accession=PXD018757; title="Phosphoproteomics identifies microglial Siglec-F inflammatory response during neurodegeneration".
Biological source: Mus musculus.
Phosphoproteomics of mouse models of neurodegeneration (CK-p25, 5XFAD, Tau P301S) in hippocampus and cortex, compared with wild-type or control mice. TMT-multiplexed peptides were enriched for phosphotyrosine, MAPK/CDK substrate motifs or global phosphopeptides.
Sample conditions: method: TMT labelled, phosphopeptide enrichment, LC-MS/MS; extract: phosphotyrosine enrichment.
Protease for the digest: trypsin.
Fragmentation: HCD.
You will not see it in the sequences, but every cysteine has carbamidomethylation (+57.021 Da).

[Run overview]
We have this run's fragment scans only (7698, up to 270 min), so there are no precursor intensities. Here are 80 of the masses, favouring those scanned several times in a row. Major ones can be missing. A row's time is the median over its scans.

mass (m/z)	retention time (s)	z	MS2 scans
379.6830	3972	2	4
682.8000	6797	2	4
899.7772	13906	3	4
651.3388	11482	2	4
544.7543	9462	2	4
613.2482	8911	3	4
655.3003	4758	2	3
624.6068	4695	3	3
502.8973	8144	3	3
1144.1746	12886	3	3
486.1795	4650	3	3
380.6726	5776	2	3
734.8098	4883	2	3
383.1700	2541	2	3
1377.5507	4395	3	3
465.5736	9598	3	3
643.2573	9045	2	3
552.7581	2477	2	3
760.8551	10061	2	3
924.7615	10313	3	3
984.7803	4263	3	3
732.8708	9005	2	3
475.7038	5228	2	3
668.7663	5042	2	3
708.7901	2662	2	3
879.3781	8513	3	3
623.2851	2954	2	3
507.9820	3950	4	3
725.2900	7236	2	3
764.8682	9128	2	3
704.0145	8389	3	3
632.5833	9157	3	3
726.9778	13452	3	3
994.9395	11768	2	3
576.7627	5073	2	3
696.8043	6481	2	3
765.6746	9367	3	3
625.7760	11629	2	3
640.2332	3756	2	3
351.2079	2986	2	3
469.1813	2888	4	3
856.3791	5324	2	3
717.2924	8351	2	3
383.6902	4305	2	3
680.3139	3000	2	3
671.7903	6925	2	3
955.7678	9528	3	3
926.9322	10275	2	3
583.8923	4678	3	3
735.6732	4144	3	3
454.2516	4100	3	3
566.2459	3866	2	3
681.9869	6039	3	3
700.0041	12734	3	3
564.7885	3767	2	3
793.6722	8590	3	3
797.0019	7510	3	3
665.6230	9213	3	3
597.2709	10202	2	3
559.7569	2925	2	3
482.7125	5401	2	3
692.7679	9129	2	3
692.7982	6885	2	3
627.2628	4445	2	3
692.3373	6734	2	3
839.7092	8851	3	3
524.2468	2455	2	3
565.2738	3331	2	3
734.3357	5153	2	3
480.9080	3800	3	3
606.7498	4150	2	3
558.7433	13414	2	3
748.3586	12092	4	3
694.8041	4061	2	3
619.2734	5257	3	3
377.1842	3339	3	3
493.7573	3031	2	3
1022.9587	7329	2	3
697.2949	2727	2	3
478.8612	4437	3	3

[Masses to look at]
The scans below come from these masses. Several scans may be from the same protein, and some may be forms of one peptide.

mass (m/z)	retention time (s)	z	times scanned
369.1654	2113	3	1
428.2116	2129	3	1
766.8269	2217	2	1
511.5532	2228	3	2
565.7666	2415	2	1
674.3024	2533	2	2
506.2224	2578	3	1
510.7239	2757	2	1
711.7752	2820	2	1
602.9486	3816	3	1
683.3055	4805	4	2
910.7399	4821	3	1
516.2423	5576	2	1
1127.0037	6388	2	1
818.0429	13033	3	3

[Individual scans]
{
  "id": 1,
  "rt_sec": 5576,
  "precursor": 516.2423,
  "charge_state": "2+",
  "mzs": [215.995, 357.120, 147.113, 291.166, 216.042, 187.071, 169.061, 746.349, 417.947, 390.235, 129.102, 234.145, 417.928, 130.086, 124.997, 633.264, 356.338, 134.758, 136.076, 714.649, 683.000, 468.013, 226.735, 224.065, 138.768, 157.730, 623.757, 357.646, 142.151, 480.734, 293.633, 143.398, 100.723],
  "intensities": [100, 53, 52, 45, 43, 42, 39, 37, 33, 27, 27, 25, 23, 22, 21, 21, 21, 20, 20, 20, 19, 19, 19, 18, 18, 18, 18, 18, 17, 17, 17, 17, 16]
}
Best hit: EGVLY[+79.9663]VGSK (almost certain)
Protein: Alpha-synuclein (Snca, O55042) (or a close relative)
Annotation: 129.102 is y1-H2O, 130.086 is y1-NH3, 136.076 is immonium Y, 147.113 is y1, 169.061 is b2-H2O, 187.071 is b2, 216.042 is immonium Y(ph), 234.145 is y2, 291.166 is y3, 390.235 is y4, 633.264 is y5, 746.349 is y6

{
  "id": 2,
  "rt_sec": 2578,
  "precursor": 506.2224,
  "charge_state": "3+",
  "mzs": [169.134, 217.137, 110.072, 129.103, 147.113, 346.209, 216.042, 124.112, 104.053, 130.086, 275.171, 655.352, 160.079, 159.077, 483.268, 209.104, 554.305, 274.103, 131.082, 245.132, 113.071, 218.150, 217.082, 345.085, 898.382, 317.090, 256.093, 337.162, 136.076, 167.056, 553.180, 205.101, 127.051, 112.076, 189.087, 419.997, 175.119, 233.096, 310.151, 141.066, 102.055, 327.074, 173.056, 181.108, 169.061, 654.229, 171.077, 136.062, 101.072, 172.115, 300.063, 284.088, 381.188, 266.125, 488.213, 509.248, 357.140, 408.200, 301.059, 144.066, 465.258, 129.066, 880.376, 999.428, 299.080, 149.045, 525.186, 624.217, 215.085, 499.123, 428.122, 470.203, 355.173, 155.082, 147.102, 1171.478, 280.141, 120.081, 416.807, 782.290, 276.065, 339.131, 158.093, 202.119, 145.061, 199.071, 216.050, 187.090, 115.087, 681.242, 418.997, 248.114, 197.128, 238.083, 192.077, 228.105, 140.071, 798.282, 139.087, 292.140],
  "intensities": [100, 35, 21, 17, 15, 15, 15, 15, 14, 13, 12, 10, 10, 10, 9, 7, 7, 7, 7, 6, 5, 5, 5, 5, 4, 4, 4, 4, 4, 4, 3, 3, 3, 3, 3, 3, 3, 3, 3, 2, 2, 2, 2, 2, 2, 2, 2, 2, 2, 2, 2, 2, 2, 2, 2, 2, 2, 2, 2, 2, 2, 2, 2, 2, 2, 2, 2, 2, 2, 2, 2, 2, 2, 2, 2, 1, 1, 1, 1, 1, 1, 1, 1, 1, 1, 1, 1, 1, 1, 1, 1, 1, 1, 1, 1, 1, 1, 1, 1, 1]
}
Best hit: LMTGDTY[+79.9663]TAHAGAK (almost certain)
Protein: Tyrosine-protein kinase ABL1 (Abl1, P00520) (or a close relative)
Annotation: 104.053 is immonium M, 110.072 is immonium H, 129.103 is y1-H2O, 130.086 is y1-NH3, 136.076 is immonium Y, 147.113 is y1, 216.042 is immonium Y(ph), 217.137 is a2, 218.150 is y2, 245.132 is b2, 256.093 is TGD-H2O internal, 266.125 is HAG internal, 274.103 is TGD internal, 275.171 is y3, 280.141 is AHA internal, 292.140 is TAH-H2O internal, 310.151 is TAH internal, 337.162 is AHAG internal, 346.209 is y4, 381.188 is TAHA internal, 483.268 is y5, 553.180 is Y[+79.9663]TAH internal, 554.305 is y6, 655.352 is y7, 880.376 is y8-H2O, 898.382 is y8, 999.428 is y9, 1171.478 is y11

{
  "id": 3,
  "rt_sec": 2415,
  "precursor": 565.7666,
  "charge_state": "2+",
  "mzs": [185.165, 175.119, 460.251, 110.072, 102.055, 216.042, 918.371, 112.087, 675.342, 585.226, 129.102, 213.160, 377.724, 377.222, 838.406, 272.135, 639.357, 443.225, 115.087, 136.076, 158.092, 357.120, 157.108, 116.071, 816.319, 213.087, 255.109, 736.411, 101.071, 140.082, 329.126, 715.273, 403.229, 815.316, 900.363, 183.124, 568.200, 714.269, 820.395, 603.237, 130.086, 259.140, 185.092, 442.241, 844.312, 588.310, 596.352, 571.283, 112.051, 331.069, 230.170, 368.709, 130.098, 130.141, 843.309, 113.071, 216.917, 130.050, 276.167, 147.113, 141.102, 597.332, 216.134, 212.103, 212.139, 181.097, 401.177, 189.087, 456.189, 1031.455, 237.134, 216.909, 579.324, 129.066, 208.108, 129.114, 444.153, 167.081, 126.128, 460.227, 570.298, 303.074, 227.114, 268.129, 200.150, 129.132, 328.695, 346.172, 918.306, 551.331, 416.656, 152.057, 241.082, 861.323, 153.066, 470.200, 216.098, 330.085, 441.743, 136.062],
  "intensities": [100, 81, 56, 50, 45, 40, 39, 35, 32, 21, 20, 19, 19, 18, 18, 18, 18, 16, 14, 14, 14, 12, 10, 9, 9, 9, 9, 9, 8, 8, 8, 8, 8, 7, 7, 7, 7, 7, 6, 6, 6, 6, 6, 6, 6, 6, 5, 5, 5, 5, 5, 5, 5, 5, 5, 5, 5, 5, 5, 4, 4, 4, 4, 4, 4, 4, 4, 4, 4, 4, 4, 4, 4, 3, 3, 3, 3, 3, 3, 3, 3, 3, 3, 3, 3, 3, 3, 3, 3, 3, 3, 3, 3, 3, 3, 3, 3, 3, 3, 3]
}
Best hit: VIY[+79.9663]SQPSTR (almost certain)
Protein: Junctional adhesion molecule A (F11r, O88792)
Annotation: 101.071 is immonium Q, 112.087 is immonium R-NH3, 129.114 is immonium R, 136.076 is immonium Y, 157.108 is y1-H2O, 158.092 is y1-NH3, 175.119 is y1, 185.165 is a2, 213.160 is b2, 216.042 is immonium Y(ph), 259.140 is y2-NH3, 276.167 is y2, 346.172 is y3-NH3, 442.241 is y4-H2O, 443.225 is y4-NH3, 444.153 is IY[+79.9663]S internal, 456.189 is b3, 460.251 is y4, 570.298 is y5-H2O, 571.283 is y5-NH3, 588.310 is y5, 675.342 is y6, 900.363 is y7-H2O, 918.371 is y7, 1031.455 is y8

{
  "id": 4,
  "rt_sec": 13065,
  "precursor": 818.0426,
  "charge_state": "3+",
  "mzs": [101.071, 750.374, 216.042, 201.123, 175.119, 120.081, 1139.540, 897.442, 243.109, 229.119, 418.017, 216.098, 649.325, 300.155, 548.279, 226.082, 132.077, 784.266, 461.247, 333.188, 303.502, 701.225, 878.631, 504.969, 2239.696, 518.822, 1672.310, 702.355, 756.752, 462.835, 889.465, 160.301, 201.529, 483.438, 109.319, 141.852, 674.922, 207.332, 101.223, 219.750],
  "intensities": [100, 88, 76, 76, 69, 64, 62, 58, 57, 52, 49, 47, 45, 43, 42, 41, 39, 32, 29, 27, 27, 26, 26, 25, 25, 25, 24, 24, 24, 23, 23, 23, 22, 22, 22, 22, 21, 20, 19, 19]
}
Best hit: NTY[+79.9663]NQTALDIVNQFTTSQASR (almost certain)
Protein: Caskin-2 (Caskin2, Q8VHK1)
Annotation: 101.071 is immonium Q, 120.081 is immonium F, 175.119 is y1, 216.042 is immonium Y(ph), 216.098 is b2, 300.155 is ALD internal, 333.188 is y3, 461.247 is y4, 548.279 is y5, 649.325 is y6, 701.225 is b5, 750.374 is y7, 784.266 is b6-H2O, 897.442 is y8, 1139.540 is y10

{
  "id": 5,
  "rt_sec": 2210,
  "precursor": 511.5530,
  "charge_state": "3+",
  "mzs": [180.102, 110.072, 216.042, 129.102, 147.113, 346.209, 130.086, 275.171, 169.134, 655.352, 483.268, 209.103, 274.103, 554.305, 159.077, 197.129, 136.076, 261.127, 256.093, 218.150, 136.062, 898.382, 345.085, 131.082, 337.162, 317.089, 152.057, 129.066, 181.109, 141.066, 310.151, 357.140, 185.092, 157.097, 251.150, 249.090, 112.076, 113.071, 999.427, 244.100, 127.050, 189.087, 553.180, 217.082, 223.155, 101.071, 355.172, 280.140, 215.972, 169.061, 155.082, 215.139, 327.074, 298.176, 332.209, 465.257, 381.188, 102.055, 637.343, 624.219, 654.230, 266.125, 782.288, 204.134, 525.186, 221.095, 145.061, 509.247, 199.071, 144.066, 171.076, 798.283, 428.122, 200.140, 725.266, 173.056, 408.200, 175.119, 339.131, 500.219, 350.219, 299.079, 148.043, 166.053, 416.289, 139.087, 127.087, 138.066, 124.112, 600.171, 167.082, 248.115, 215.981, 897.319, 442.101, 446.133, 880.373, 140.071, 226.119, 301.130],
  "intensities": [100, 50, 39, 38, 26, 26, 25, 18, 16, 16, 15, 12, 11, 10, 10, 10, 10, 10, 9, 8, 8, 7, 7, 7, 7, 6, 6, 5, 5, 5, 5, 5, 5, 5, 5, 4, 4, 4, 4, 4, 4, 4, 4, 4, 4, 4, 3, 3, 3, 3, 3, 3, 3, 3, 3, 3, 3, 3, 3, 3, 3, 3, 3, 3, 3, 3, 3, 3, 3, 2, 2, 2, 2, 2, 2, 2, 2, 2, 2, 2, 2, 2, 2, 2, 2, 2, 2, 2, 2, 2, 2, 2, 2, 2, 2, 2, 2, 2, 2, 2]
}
Against scan 2, the neutral mass is about 15.99 Da heavier. Shared peaks include scan 2's y2, y3, y4, y5, y6, y7, y8 and y9. Shifted by that mass: that scan's b2 to 261.127.
Best hit: LM[+15.9949]TGDTY[+79.9663]TAHAGAK (almost certain)
Protein: Tyrosine-protein kinase ABL1 (Abl1, P00520) (or a close relative)
Annotation: 110.072 is immonium H, 129.102 is y1-H2O, 130.086 is y1-NH3, 136.076 is immonium Y, 147.113 is y1, 197.129 is b2-CH4SO, 200.140 is y2-H2O, 216.042 is immonium Y(ph), 218.150 is y2, 256.093 is TGD-H2O internal, 261.127 is b2, 266.125 is HAG internal, 274.103 is TGD internal, 275.171 is y3, 280.140 is AHA internal, 298.176 is b3-CH4SO, 310.151 is TAH internal, 337.162 is AHAG internal, 346.209 is y4, 381.188 is TAHA internal, 428.122 is TY[+79.9663]T-H2O internal, 446.133 is TY[+79.9663]T internal, 483.268 is y5, 500.219 is y9++, 553.180 is Y[+79.9663]TAH internal, 554.305 is y6, 637.343 is y7-H2O, 655.352 is y7, 880.373 is y8-H2O, 898.382 is y8, 999.427 is y9

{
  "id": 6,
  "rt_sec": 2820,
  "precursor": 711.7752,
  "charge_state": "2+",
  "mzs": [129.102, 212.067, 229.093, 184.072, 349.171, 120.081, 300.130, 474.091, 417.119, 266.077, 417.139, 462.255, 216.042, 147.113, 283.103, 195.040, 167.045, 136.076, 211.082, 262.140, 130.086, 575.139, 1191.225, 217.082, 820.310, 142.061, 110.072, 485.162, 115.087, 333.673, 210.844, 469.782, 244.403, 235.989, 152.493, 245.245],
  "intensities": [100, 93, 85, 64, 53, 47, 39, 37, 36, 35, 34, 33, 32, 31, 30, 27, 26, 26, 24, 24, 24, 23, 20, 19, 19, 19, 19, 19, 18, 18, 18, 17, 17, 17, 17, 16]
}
Best hit: NNASTDY[+79.9663]DLSDK (more likely than not); or NNAS[+79.9663]TDYDLSDK (less likely); or NNAST[+79.9663]DYDLSDK (less likely)
Too few site-determining ions to place the modification firmly.
Protein: Large ribosomal subunit protein uL3 (Rpl3, P27659)
Annotation (top candidate): 129.102 is y1-H2O, 130.086 is y1-NH3, 136.076 is immonium Y, 147.113 is y1, 211.082 is b2-H2O, 212.067 is b2-NH3, 216.042 is immonium Y(ph), 217.082 is TD internal, 229.093 is b2, 262.140 is y2, 283.103 is b3-NH3, 300.130 is b3, 349.171 is y3, 462.255 is y4, 474.091 is DY[+79.9663]D internal, 575.139 is TDY[+79.9663]D internal, 820.310 is y6

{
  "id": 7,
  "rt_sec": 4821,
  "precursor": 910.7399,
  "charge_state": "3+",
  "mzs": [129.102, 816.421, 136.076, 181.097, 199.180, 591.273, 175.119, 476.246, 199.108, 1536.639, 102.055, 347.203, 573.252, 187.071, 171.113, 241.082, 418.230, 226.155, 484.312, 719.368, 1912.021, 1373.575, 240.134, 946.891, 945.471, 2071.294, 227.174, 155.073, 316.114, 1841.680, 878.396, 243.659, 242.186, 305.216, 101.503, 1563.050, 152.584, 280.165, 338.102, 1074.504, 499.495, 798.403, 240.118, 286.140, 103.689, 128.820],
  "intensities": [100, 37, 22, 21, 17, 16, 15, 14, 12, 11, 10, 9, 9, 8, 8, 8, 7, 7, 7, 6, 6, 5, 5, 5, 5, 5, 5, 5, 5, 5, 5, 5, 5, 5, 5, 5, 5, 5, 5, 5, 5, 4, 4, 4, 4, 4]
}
Best hit: LLKEGEEPTVYS[+79.9663]DDEEPKDETAR (highly likely)
Protein: Membrane-associated progesterone receptor component 1 (Pgrmc1, O55022)
Annotation: 102.055 is immonium E, 136.076 is immonium Y, 171.113 is PT-CO internal, 175.119 is y1, 181.097 is PT-H2O internal, 187.071 is EG internal, 199.108 is PT internal, 199.180 is a2, 226.155 is PK internal, 227.174 is b2, 242.186 is LK internal, 316.114 is EGE internal, 347.203 is y3, 476.246 is y4, 484.312 is b4, 591.273 is y5, 719.368 is y6, 798.403 is y7-H2O, 816.421 is y7, 945.471 is y8, 1074.504 is y9, 1373.575 is y12-H3PO4, 1536.639 is y13-H3PO4

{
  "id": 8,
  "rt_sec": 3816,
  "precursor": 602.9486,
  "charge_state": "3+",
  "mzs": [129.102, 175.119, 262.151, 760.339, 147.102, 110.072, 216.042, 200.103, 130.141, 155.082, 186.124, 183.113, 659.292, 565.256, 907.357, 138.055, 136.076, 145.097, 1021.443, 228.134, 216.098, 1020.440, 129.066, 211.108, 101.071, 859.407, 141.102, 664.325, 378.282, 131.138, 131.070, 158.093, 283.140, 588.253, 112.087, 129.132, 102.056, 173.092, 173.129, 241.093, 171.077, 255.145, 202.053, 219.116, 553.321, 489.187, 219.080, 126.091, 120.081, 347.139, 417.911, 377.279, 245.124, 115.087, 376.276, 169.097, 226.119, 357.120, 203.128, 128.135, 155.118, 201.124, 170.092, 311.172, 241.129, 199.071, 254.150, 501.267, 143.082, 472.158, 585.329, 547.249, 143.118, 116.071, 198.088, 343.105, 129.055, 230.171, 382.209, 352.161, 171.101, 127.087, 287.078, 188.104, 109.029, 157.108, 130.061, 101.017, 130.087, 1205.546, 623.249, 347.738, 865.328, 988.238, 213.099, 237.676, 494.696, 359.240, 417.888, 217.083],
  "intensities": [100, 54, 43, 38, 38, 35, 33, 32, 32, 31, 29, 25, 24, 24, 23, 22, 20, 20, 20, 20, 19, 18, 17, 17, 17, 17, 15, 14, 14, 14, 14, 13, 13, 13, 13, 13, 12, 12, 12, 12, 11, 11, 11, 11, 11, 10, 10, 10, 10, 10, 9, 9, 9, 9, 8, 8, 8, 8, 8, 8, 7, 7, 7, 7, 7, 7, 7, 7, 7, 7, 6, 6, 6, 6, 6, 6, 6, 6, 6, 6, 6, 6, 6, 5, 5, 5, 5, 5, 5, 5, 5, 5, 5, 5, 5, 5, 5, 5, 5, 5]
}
Best hit: INTASDGKLY[+79.9663]VSSESR (almost certain)
Protein: Tyrosine-protein kinase ABL1 (Abl1, P00520)
Annotation: 102.056 is immonium E, 112.087 is immonium R-NH3, 136.076 is immonium Y, 157.108 is y1-H2O, 158.093 is y1-NH3, 175.119 is y1, 211.108 is b2-NH3, 216.042 is immonium Y(ph), 228.134 is b2, 245.124 is y2-NH3, 262.151 is y2, 311.172 is b3-H2O, 382.209 is b4-H2O, 547.249 is y5-H2O, 565.256 is y5, 664.325 is y6, 907.357 is y7, 1020.440 is y8, 1021.443 is y8 isotope, 1205.546 is y10

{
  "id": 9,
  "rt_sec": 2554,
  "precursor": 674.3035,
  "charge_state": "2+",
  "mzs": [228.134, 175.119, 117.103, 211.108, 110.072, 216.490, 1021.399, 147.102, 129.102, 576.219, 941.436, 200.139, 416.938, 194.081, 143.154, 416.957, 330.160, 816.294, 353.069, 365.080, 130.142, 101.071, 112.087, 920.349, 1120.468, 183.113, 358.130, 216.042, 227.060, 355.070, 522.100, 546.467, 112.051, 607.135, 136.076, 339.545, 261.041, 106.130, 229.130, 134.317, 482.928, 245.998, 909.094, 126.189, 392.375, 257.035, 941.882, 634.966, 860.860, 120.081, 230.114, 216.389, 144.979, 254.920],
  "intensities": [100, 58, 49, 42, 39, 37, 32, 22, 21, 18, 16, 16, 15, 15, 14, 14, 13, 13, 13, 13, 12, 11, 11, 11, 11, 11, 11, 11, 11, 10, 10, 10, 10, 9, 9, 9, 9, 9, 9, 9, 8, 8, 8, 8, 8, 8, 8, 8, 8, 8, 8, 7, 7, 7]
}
Best hit: VQVTSQEY[+79.9663]SAR (almost certain)
Protein: Contactin-1 (Cntn1, P12960)
Annotation: 101.071 is immonium Q, 112.087 is immonium R-NH3, 136.076 is immonium Y, 175.119 is y1, 200.139 is a2, 211.108 is b2-NH3, 216.042 is immonium Y(ph), 228.134 is b2, 229.130 is y2-NH3, 576.219 is y4, 816.294 is y6-NH3, 920.349 is y7, 1021.399 is y8, 1120.468 is y9

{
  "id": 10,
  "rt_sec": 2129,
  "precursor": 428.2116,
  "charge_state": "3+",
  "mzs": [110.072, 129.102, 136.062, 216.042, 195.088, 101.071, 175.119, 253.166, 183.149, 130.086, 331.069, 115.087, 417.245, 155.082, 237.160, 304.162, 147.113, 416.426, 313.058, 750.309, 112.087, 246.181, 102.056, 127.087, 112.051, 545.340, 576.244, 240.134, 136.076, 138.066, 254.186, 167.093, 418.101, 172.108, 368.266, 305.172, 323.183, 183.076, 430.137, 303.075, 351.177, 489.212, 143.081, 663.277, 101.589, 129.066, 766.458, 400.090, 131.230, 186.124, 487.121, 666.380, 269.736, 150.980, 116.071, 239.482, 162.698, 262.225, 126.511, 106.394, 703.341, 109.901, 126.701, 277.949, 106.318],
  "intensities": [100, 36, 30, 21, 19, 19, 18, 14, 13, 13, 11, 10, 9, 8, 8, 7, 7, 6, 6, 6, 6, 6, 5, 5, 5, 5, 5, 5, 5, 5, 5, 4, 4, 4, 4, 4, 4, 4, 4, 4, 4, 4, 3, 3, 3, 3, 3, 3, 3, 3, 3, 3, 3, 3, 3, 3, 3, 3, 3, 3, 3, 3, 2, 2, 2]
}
Best hit: HGKPISSSY[+79.9663]VK (almost certain)
Protein: ATP-dependent 6-phosphofructokinase, liver type (Pfkl, P12382)
Annotation: 110.072 is immonium H, 129.102 is y1-H2O, 130.086 is y1-NH3, 136.076 is immonium Y, 147.113 is y1, 167.093 is a2, 195.088 is b2, 216.042 is immonium Y(ph), 246.181 is y2, 305.172 is b3-H2O, 323.183 is b3, 400.090 is SSY[+79.9663]-H2O internal, 418.101 is SSY[+79.9663] internal, 430.137 is SY[+79.9663]V internal, 489.212 is y3, 576.244 is y4, 663.277 is y5, 750.309 is y6

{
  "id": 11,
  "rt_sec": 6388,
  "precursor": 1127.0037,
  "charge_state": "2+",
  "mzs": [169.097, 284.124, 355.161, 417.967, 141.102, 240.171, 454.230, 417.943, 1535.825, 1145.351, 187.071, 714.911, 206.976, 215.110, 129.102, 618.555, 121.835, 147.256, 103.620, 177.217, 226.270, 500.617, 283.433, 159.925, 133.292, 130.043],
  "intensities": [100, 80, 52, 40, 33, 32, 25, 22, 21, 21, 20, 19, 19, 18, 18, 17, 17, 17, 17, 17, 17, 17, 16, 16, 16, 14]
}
Best hit: DAPAVPSAPPSY[+79.9663]EEATSGEGLK (less likely); or DAPAVPSAPPSYEEATS[+79.9663]GEGLK (less likely); or DAPAVPSAPPSYEEAT[+79.9663]SGEGLK (less likely)
Too few site-determining ions to place the modification firmly.
Protein: Protein lifeguard 2 (Faim2, Q8K097), if the peptide is right
Annotation (top candidate): 129.102 is y1-H2O, 187.071 is b2, 284.124 is b3, 355.161 is b4, 454.230 is b5

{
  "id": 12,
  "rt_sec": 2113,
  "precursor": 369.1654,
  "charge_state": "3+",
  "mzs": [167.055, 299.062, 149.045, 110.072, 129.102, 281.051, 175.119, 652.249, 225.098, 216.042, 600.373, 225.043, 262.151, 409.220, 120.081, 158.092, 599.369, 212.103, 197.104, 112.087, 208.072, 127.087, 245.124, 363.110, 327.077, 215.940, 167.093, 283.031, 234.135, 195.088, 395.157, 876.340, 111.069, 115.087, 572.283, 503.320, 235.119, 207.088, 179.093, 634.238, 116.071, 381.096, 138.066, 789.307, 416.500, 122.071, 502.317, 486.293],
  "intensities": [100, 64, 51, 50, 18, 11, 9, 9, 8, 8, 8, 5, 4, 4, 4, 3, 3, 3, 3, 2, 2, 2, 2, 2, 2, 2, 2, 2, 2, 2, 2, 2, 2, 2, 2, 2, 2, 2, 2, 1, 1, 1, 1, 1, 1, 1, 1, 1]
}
Best hit: TKSHY[+79.9663]FSR (almost certain)
Protein: Adhesion G protein-coupled receptor A1 (Adgra1, Q8C4G9)
Annotation: 110.072 is immonium H, 112.087 is immonium R-NH3, 120.081 is immonium F, 158.092 is y1-NH3, 175.119 is y1, 216.042 is immonium Y(ph), 245.124 is y2-NH3, 262.151 is y2, 395.157 is y5++, 409.220 is y3, 634.238 is y4-H2O, 652.249 is y4, 789.307 is y5, 876.340 is y6

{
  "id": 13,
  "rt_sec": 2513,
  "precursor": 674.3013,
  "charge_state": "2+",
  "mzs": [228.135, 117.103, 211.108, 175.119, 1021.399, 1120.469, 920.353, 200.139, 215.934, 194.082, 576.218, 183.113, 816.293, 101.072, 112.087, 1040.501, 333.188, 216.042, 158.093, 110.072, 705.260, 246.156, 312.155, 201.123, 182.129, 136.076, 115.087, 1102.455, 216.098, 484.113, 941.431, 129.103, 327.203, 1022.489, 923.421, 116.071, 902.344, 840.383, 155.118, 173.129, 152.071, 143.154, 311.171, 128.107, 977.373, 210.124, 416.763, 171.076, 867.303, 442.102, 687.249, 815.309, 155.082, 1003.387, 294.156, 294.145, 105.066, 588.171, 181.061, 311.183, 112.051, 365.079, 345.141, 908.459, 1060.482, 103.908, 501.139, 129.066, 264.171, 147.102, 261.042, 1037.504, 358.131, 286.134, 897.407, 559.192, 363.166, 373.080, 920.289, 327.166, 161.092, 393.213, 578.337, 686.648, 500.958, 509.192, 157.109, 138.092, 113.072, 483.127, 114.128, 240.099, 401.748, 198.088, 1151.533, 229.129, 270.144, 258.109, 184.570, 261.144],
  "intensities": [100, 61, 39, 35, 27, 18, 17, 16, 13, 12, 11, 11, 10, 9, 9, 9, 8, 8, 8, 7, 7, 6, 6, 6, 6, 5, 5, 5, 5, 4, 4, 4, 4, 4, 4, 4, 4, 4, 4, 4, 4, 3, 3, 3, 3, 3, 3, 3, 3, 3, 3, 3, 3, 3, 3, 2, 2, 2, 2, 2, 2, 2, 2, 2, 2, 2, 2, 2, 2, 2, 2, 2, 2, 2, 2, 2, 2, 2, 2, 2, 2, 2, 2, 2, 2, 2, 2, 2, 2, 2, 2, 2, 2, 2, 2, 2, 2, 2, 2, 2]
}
Same precursor as scan 9. The peaks in common include that scan's b2, y1, y4, y7, y8 and y9.
Best hit: VQVTSQEY[+79.9663]SAR (almost certain)
Protein: Contactin-1 (Cntn1, P12960)
Annotation: 101.072 is immonium Q, 112.087 is immonium R-NH3, 136.076 is immonium Y, 157.109 is y1-H2O, 158.093 is y1-NH3, 173.129 is VT-CO internal, 175.119 is y1, 183.113 is VT-H2O internal, 198.088 is SQ-H2O internal, 200.139 is a2, 201.123 is VT internal, 210.124 is b2-H2O, 211.108 is b2-NH3, 216.042 is immonium Y(ph), 216.098 is SQ internal, 228.135 is b2, 229.129 is y2-NH3, 240.099 is QE-H2O internal, 246.156 is y2, 258.109 is QE internal, 327.203 is b3, 333.188 is y3, 345.141 is SQE internal, 373.080 is EY[+79.9663] internal, 483.127 is QEY[+79.9663]-H2O internal, 501.139 is QEY[+79.9663] internal, 559.192 is y4-NH3, 576.218 is y4, 588.171 is SQEY[+79.9663] internal, 687.249 is y5-H2O, 705.260 is y5, 815.309 is y6-H2O, 816.293 is y6-NH3, 902.344 is y7-H2O, 920.353 is y7, 1003.387 is y8-H2O, 1021.399 is y8, 1102.455 is b9, 1120.469 is y9

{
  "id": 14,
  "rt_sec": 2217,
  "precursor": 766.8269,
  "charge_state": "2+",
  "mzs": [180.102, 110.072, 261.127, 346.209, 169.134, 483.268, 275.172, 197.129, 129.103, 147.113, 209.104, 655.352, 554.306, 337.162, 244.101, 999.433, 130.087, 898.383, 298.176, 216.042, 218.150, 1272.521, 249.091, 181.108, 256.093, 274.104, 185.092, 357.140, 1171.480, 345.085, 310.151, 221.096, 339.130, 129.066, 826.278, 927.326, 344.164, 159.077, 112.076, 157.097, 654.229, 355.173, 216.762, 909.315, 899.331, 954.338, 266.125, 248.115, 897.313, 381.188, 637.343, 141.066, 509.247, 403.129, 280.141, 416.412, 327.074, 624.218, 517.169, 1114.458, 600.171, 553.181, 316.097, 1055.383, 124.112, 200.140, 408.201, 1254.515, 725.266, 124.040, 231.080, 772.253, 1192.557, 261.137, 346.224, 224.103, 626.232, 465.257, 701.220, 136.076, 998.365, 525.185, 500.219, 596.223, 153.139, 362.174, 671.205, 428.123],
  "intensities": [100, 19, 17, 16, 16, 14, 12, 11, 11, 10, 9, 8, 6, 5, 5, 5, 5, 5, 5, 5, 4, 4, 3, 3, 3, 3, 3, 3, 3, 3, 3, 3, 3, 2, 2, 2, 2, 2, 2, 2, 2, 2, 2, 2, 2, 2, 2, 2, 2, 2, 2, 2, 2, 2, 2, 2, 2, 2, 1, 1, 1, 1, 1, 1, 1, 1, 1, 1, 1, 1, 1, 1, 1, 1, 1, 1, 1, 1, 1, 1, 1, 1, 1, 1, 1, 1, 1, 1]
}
Same neutral mass as scan 5, at another charge and at about the same time. Shared peaks include scan 5's y3, y4, y5, y6, y7, y8, y9 and y9++.
Best hit: LM[+15.9949]TGDTY[+79.9663]TAHAGAK (almost certain)
Protein: Tyrosine-protein kinase ABL1 (Abl1, P00520) (or a close relative)
Annotation: 110.072 is immonium H, 129.103 is y1-H2O, 130.087 is y1-NH3, 136.076 is immonium Y, 147.113 is y1, 197.129 is b2-CH4SO, 200.140 is y2-H2O, 216.042 is immonium Y(ph), 218.150 is y2, 256.093 is TGD-H2O internal, 261.127 is b2, 266.125 is HAG internal, 274.104 is TGD internal, 275.172 is y3, 280.141 is AHA internal, 298.176 is b3-CH4SO, 310.151 is TAH internal, 337.162 is AHAG internal, 344.164 is b3-H2O, 346.209 is y4, 362.174 is b3, 381.188 is TAHA internal, 483.268 is y5, 500.219 is y9++, 517.169 is TY[+79.9663]TA internal, 553.181 is Y[+79.9663]TAH internal, 554.306 is y6, 637.343 is y7-H2O, 655.352 is y7, 898.383 is y8, 999.433 is y9, 1114.458 is y10, 1171.480 is y11, 1254.515 is y12-H2O, 1272.521 is y12

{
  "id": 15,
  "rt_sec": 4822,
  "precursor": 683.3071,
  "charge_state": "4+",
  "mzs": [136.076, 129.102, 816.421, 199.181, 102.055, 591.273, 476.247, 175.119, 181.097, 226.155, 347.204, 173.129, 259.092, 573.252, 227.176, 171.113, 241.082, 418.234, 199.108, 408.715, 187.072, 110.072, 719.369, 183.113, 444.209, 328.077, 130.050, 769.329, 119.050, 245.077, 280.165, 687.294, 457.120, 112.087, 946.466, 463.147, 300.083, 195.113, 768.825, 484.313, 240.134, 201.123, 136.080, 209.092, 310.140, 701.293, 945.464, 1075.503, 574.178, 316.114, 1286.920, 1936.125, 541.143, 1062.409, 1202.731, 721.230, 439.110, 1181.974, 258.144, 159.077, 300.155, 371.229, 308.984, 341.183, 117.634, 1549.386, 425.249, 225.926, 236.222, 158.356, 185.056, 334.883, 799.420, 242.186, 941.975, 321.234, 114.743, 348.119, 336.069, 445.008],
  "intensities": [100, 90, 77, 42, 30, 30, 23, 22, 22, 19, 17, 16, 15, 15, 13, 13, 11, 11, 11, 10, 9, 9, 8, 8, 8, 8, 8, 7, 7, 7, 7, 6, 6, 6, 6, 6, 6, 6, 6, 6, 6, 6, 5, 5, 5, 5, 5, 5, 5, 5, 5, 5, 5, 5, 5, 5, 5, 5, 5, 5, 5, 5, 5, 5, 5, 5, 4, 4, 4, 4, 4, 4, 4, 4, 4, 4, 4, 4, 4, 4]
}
Same neutral mass as scan 7, in a different charge state and at about the same time. The peaks in common include that scan's b4, y1, y3, y4, y5, y6, y7 and y8.
Best hit: LLKEGEEPTVYS[+79.9663]DDEEPKDETAR (highly likely)
Protein: Membrane-associated progesterone receptor component 1 (Pgrmc1, O55022)
Annotation: 102.055 is immonium E, 112.087 is immonium R-NH3, 136.076 is immonium Y, 159.077 is EG-CO internal, 171.113 is PT-CO internal, 173.129 is TV-CO internal, 175.119 is y1, 181.097 is PT-H2O internal, 183.113 is TV-H2O internal, 187.072 is EG internal, 199.108 is PT internal, 199.181 is a2, 201.123 is TV internal, 226.155 is PK internal, 227.176 is b2, 240.134 is KE-H2O internal, 241.082 is EE-H2O internal, 242.186 is LK internal, 245.077 is DE internal, 258.144 is KE internal, 259.092 is EE internal, 316.114 is EGE internal, 341.183 is PKD internal, 347.204 is y3, 371.229 is LKE internal, 408.715 is y7++, 444.209 is KEGE internal, 476.247 is y4, 484.313 is b4, 591.273 is y5, 687.294 is y12-H3PO4++, 719.369 is y6, 768.825 is y13-H3PO4++, 769.329 is y13-H3PO4++ isotope, 799.420 is b7, 816.421 is y7, 945.464 is y8

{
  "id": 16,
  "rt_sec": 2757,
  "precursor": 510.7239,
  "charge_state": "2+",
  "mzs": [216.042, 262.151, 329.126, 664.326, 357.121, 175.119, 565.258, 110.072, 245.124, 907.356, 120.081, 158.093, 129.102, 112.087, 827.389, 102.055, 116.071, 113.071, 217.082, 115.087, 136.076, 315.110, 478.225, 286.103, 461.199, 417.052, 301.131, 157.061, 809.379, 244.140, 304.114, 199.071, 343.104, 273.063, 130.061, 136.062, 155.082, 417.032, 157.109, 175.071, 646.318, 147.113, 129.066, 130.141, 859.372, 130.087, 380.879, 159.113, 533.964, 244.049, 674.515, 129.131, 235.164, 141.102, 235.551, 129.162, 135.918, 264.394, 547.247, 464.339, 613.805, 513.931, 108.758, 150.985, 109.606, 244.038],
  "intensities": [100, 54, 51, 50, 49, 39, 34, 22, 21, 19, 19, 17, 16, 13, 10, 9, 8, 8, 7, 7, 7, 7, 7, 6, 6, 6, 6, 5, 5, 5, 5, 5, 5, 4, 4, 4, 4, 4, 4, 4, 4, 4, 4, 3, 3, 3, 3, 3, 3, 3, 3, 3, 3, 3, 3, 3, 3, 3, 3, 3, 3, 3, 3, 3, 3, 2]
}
Compared with scan 8, this peptide measures about 786.39 Da lighter. The peaks in common include scan 8's y1, y2, y5, y6 and y7.
Best hit: LY[+79.9663]VSSESR (almost certain)
Protein: Tyrosine-protein kinase ABL1 (Abl1, P00520)
Annotation: 102.055 is immonium E, 112.087 is immonium R-NH3, 136.076 is immonium Y, 157.061 is SS-H2O internal, 157.109 is y1-H2O, 158.093 is y1-NH3, 175.071 is SS internal, 175.119 is y1, 199.071 is SE-H2O internal, 216.042 is immonium Y(ph), 217.082 is SE internal, 244.140 is y2-H2O, 245.124 is y2-NH3, 262.151 is y2, 286.103 is SSE-H2O internal, 304.114 is SSE internal, 315.110 is Y[+79.9663]V-CO internal, 329.126 is a2, 343.104 is Y[+79.9663]V internal, 357.121 is b2, 461.199 is y4-NH3, 478.225 is y4, 547.247 is y5-H2O, 565.258 is y5, 646.318 is y6-H2O, 664.326 is y6, 907.356 is y7

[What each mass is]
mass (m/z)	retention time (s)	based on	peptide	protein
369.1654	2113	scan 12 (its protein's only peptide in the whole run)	TKSHY[+79.9663]FSR	Adgra1 (rests on one peptide)
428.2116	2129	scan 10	HGKPISSSY[+79.9663]VK	Pfkl
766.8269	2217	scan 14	LM[+15.9949]TGDTY[+79.9663]TAHAGAK	Abl1 (or a close relative)
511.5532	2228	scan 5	LM[+15.9949]TGDTY[+79.9663]TAHAGAK	Abl1 (or a close relative)
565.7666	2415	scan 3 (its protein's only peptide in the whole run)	VIY[+79.9663]SQPSTR	F11r (rests on one peptide)
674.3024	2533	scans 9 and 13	VQVTSQEY[+79.9663]SAR	Cntn1
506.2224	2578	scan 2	LMTGDTY[+79.9663]TAHAGAK	Abl1 (or a close relative)
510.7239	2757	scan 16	LY[+79.9663]VSSESR	Abl1
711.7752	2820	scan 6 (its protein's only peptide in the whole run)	NNASTDY[+79.9663]DLSDK (site uncertain)	Rpl3 (rests on one peptide)
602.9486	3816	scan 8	INTASDGKLY[+79.9663]VSSESR	Abl1
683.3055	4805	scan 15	LLKEGEEPTVYS[+79.9663]DDEEPKDETAR	Pgrmc1
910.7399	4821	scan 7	LLKEGEEPTVYS[+79.9663]DDEEPKDETAR	Pgrmc1
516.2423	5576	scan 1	EGVLY[+79.9663]VGSK	Snca (or a close relative)
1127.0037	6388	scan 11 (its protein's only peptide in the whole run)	DAPAVPSAPPSY[+79.9663]EEATSGEGLK (only a guess)	Faim2, if the peptide is right (rests on one peptide)
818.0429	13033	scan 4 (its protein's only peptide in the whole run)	NTY[+79.9663]NQTALDIVNQFTTSQASR	Caskin2 (rests on one peptide)

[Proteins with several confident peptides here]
- Scans 2, 5, 8, 14 and 16: 3 peptides of Tyrosine-protein kinase ABL1 (Abl1, P00520). These scans cover residues 176-191 and 387-400 of its 1123 residues. 1 of the peptides could also come from a close relative.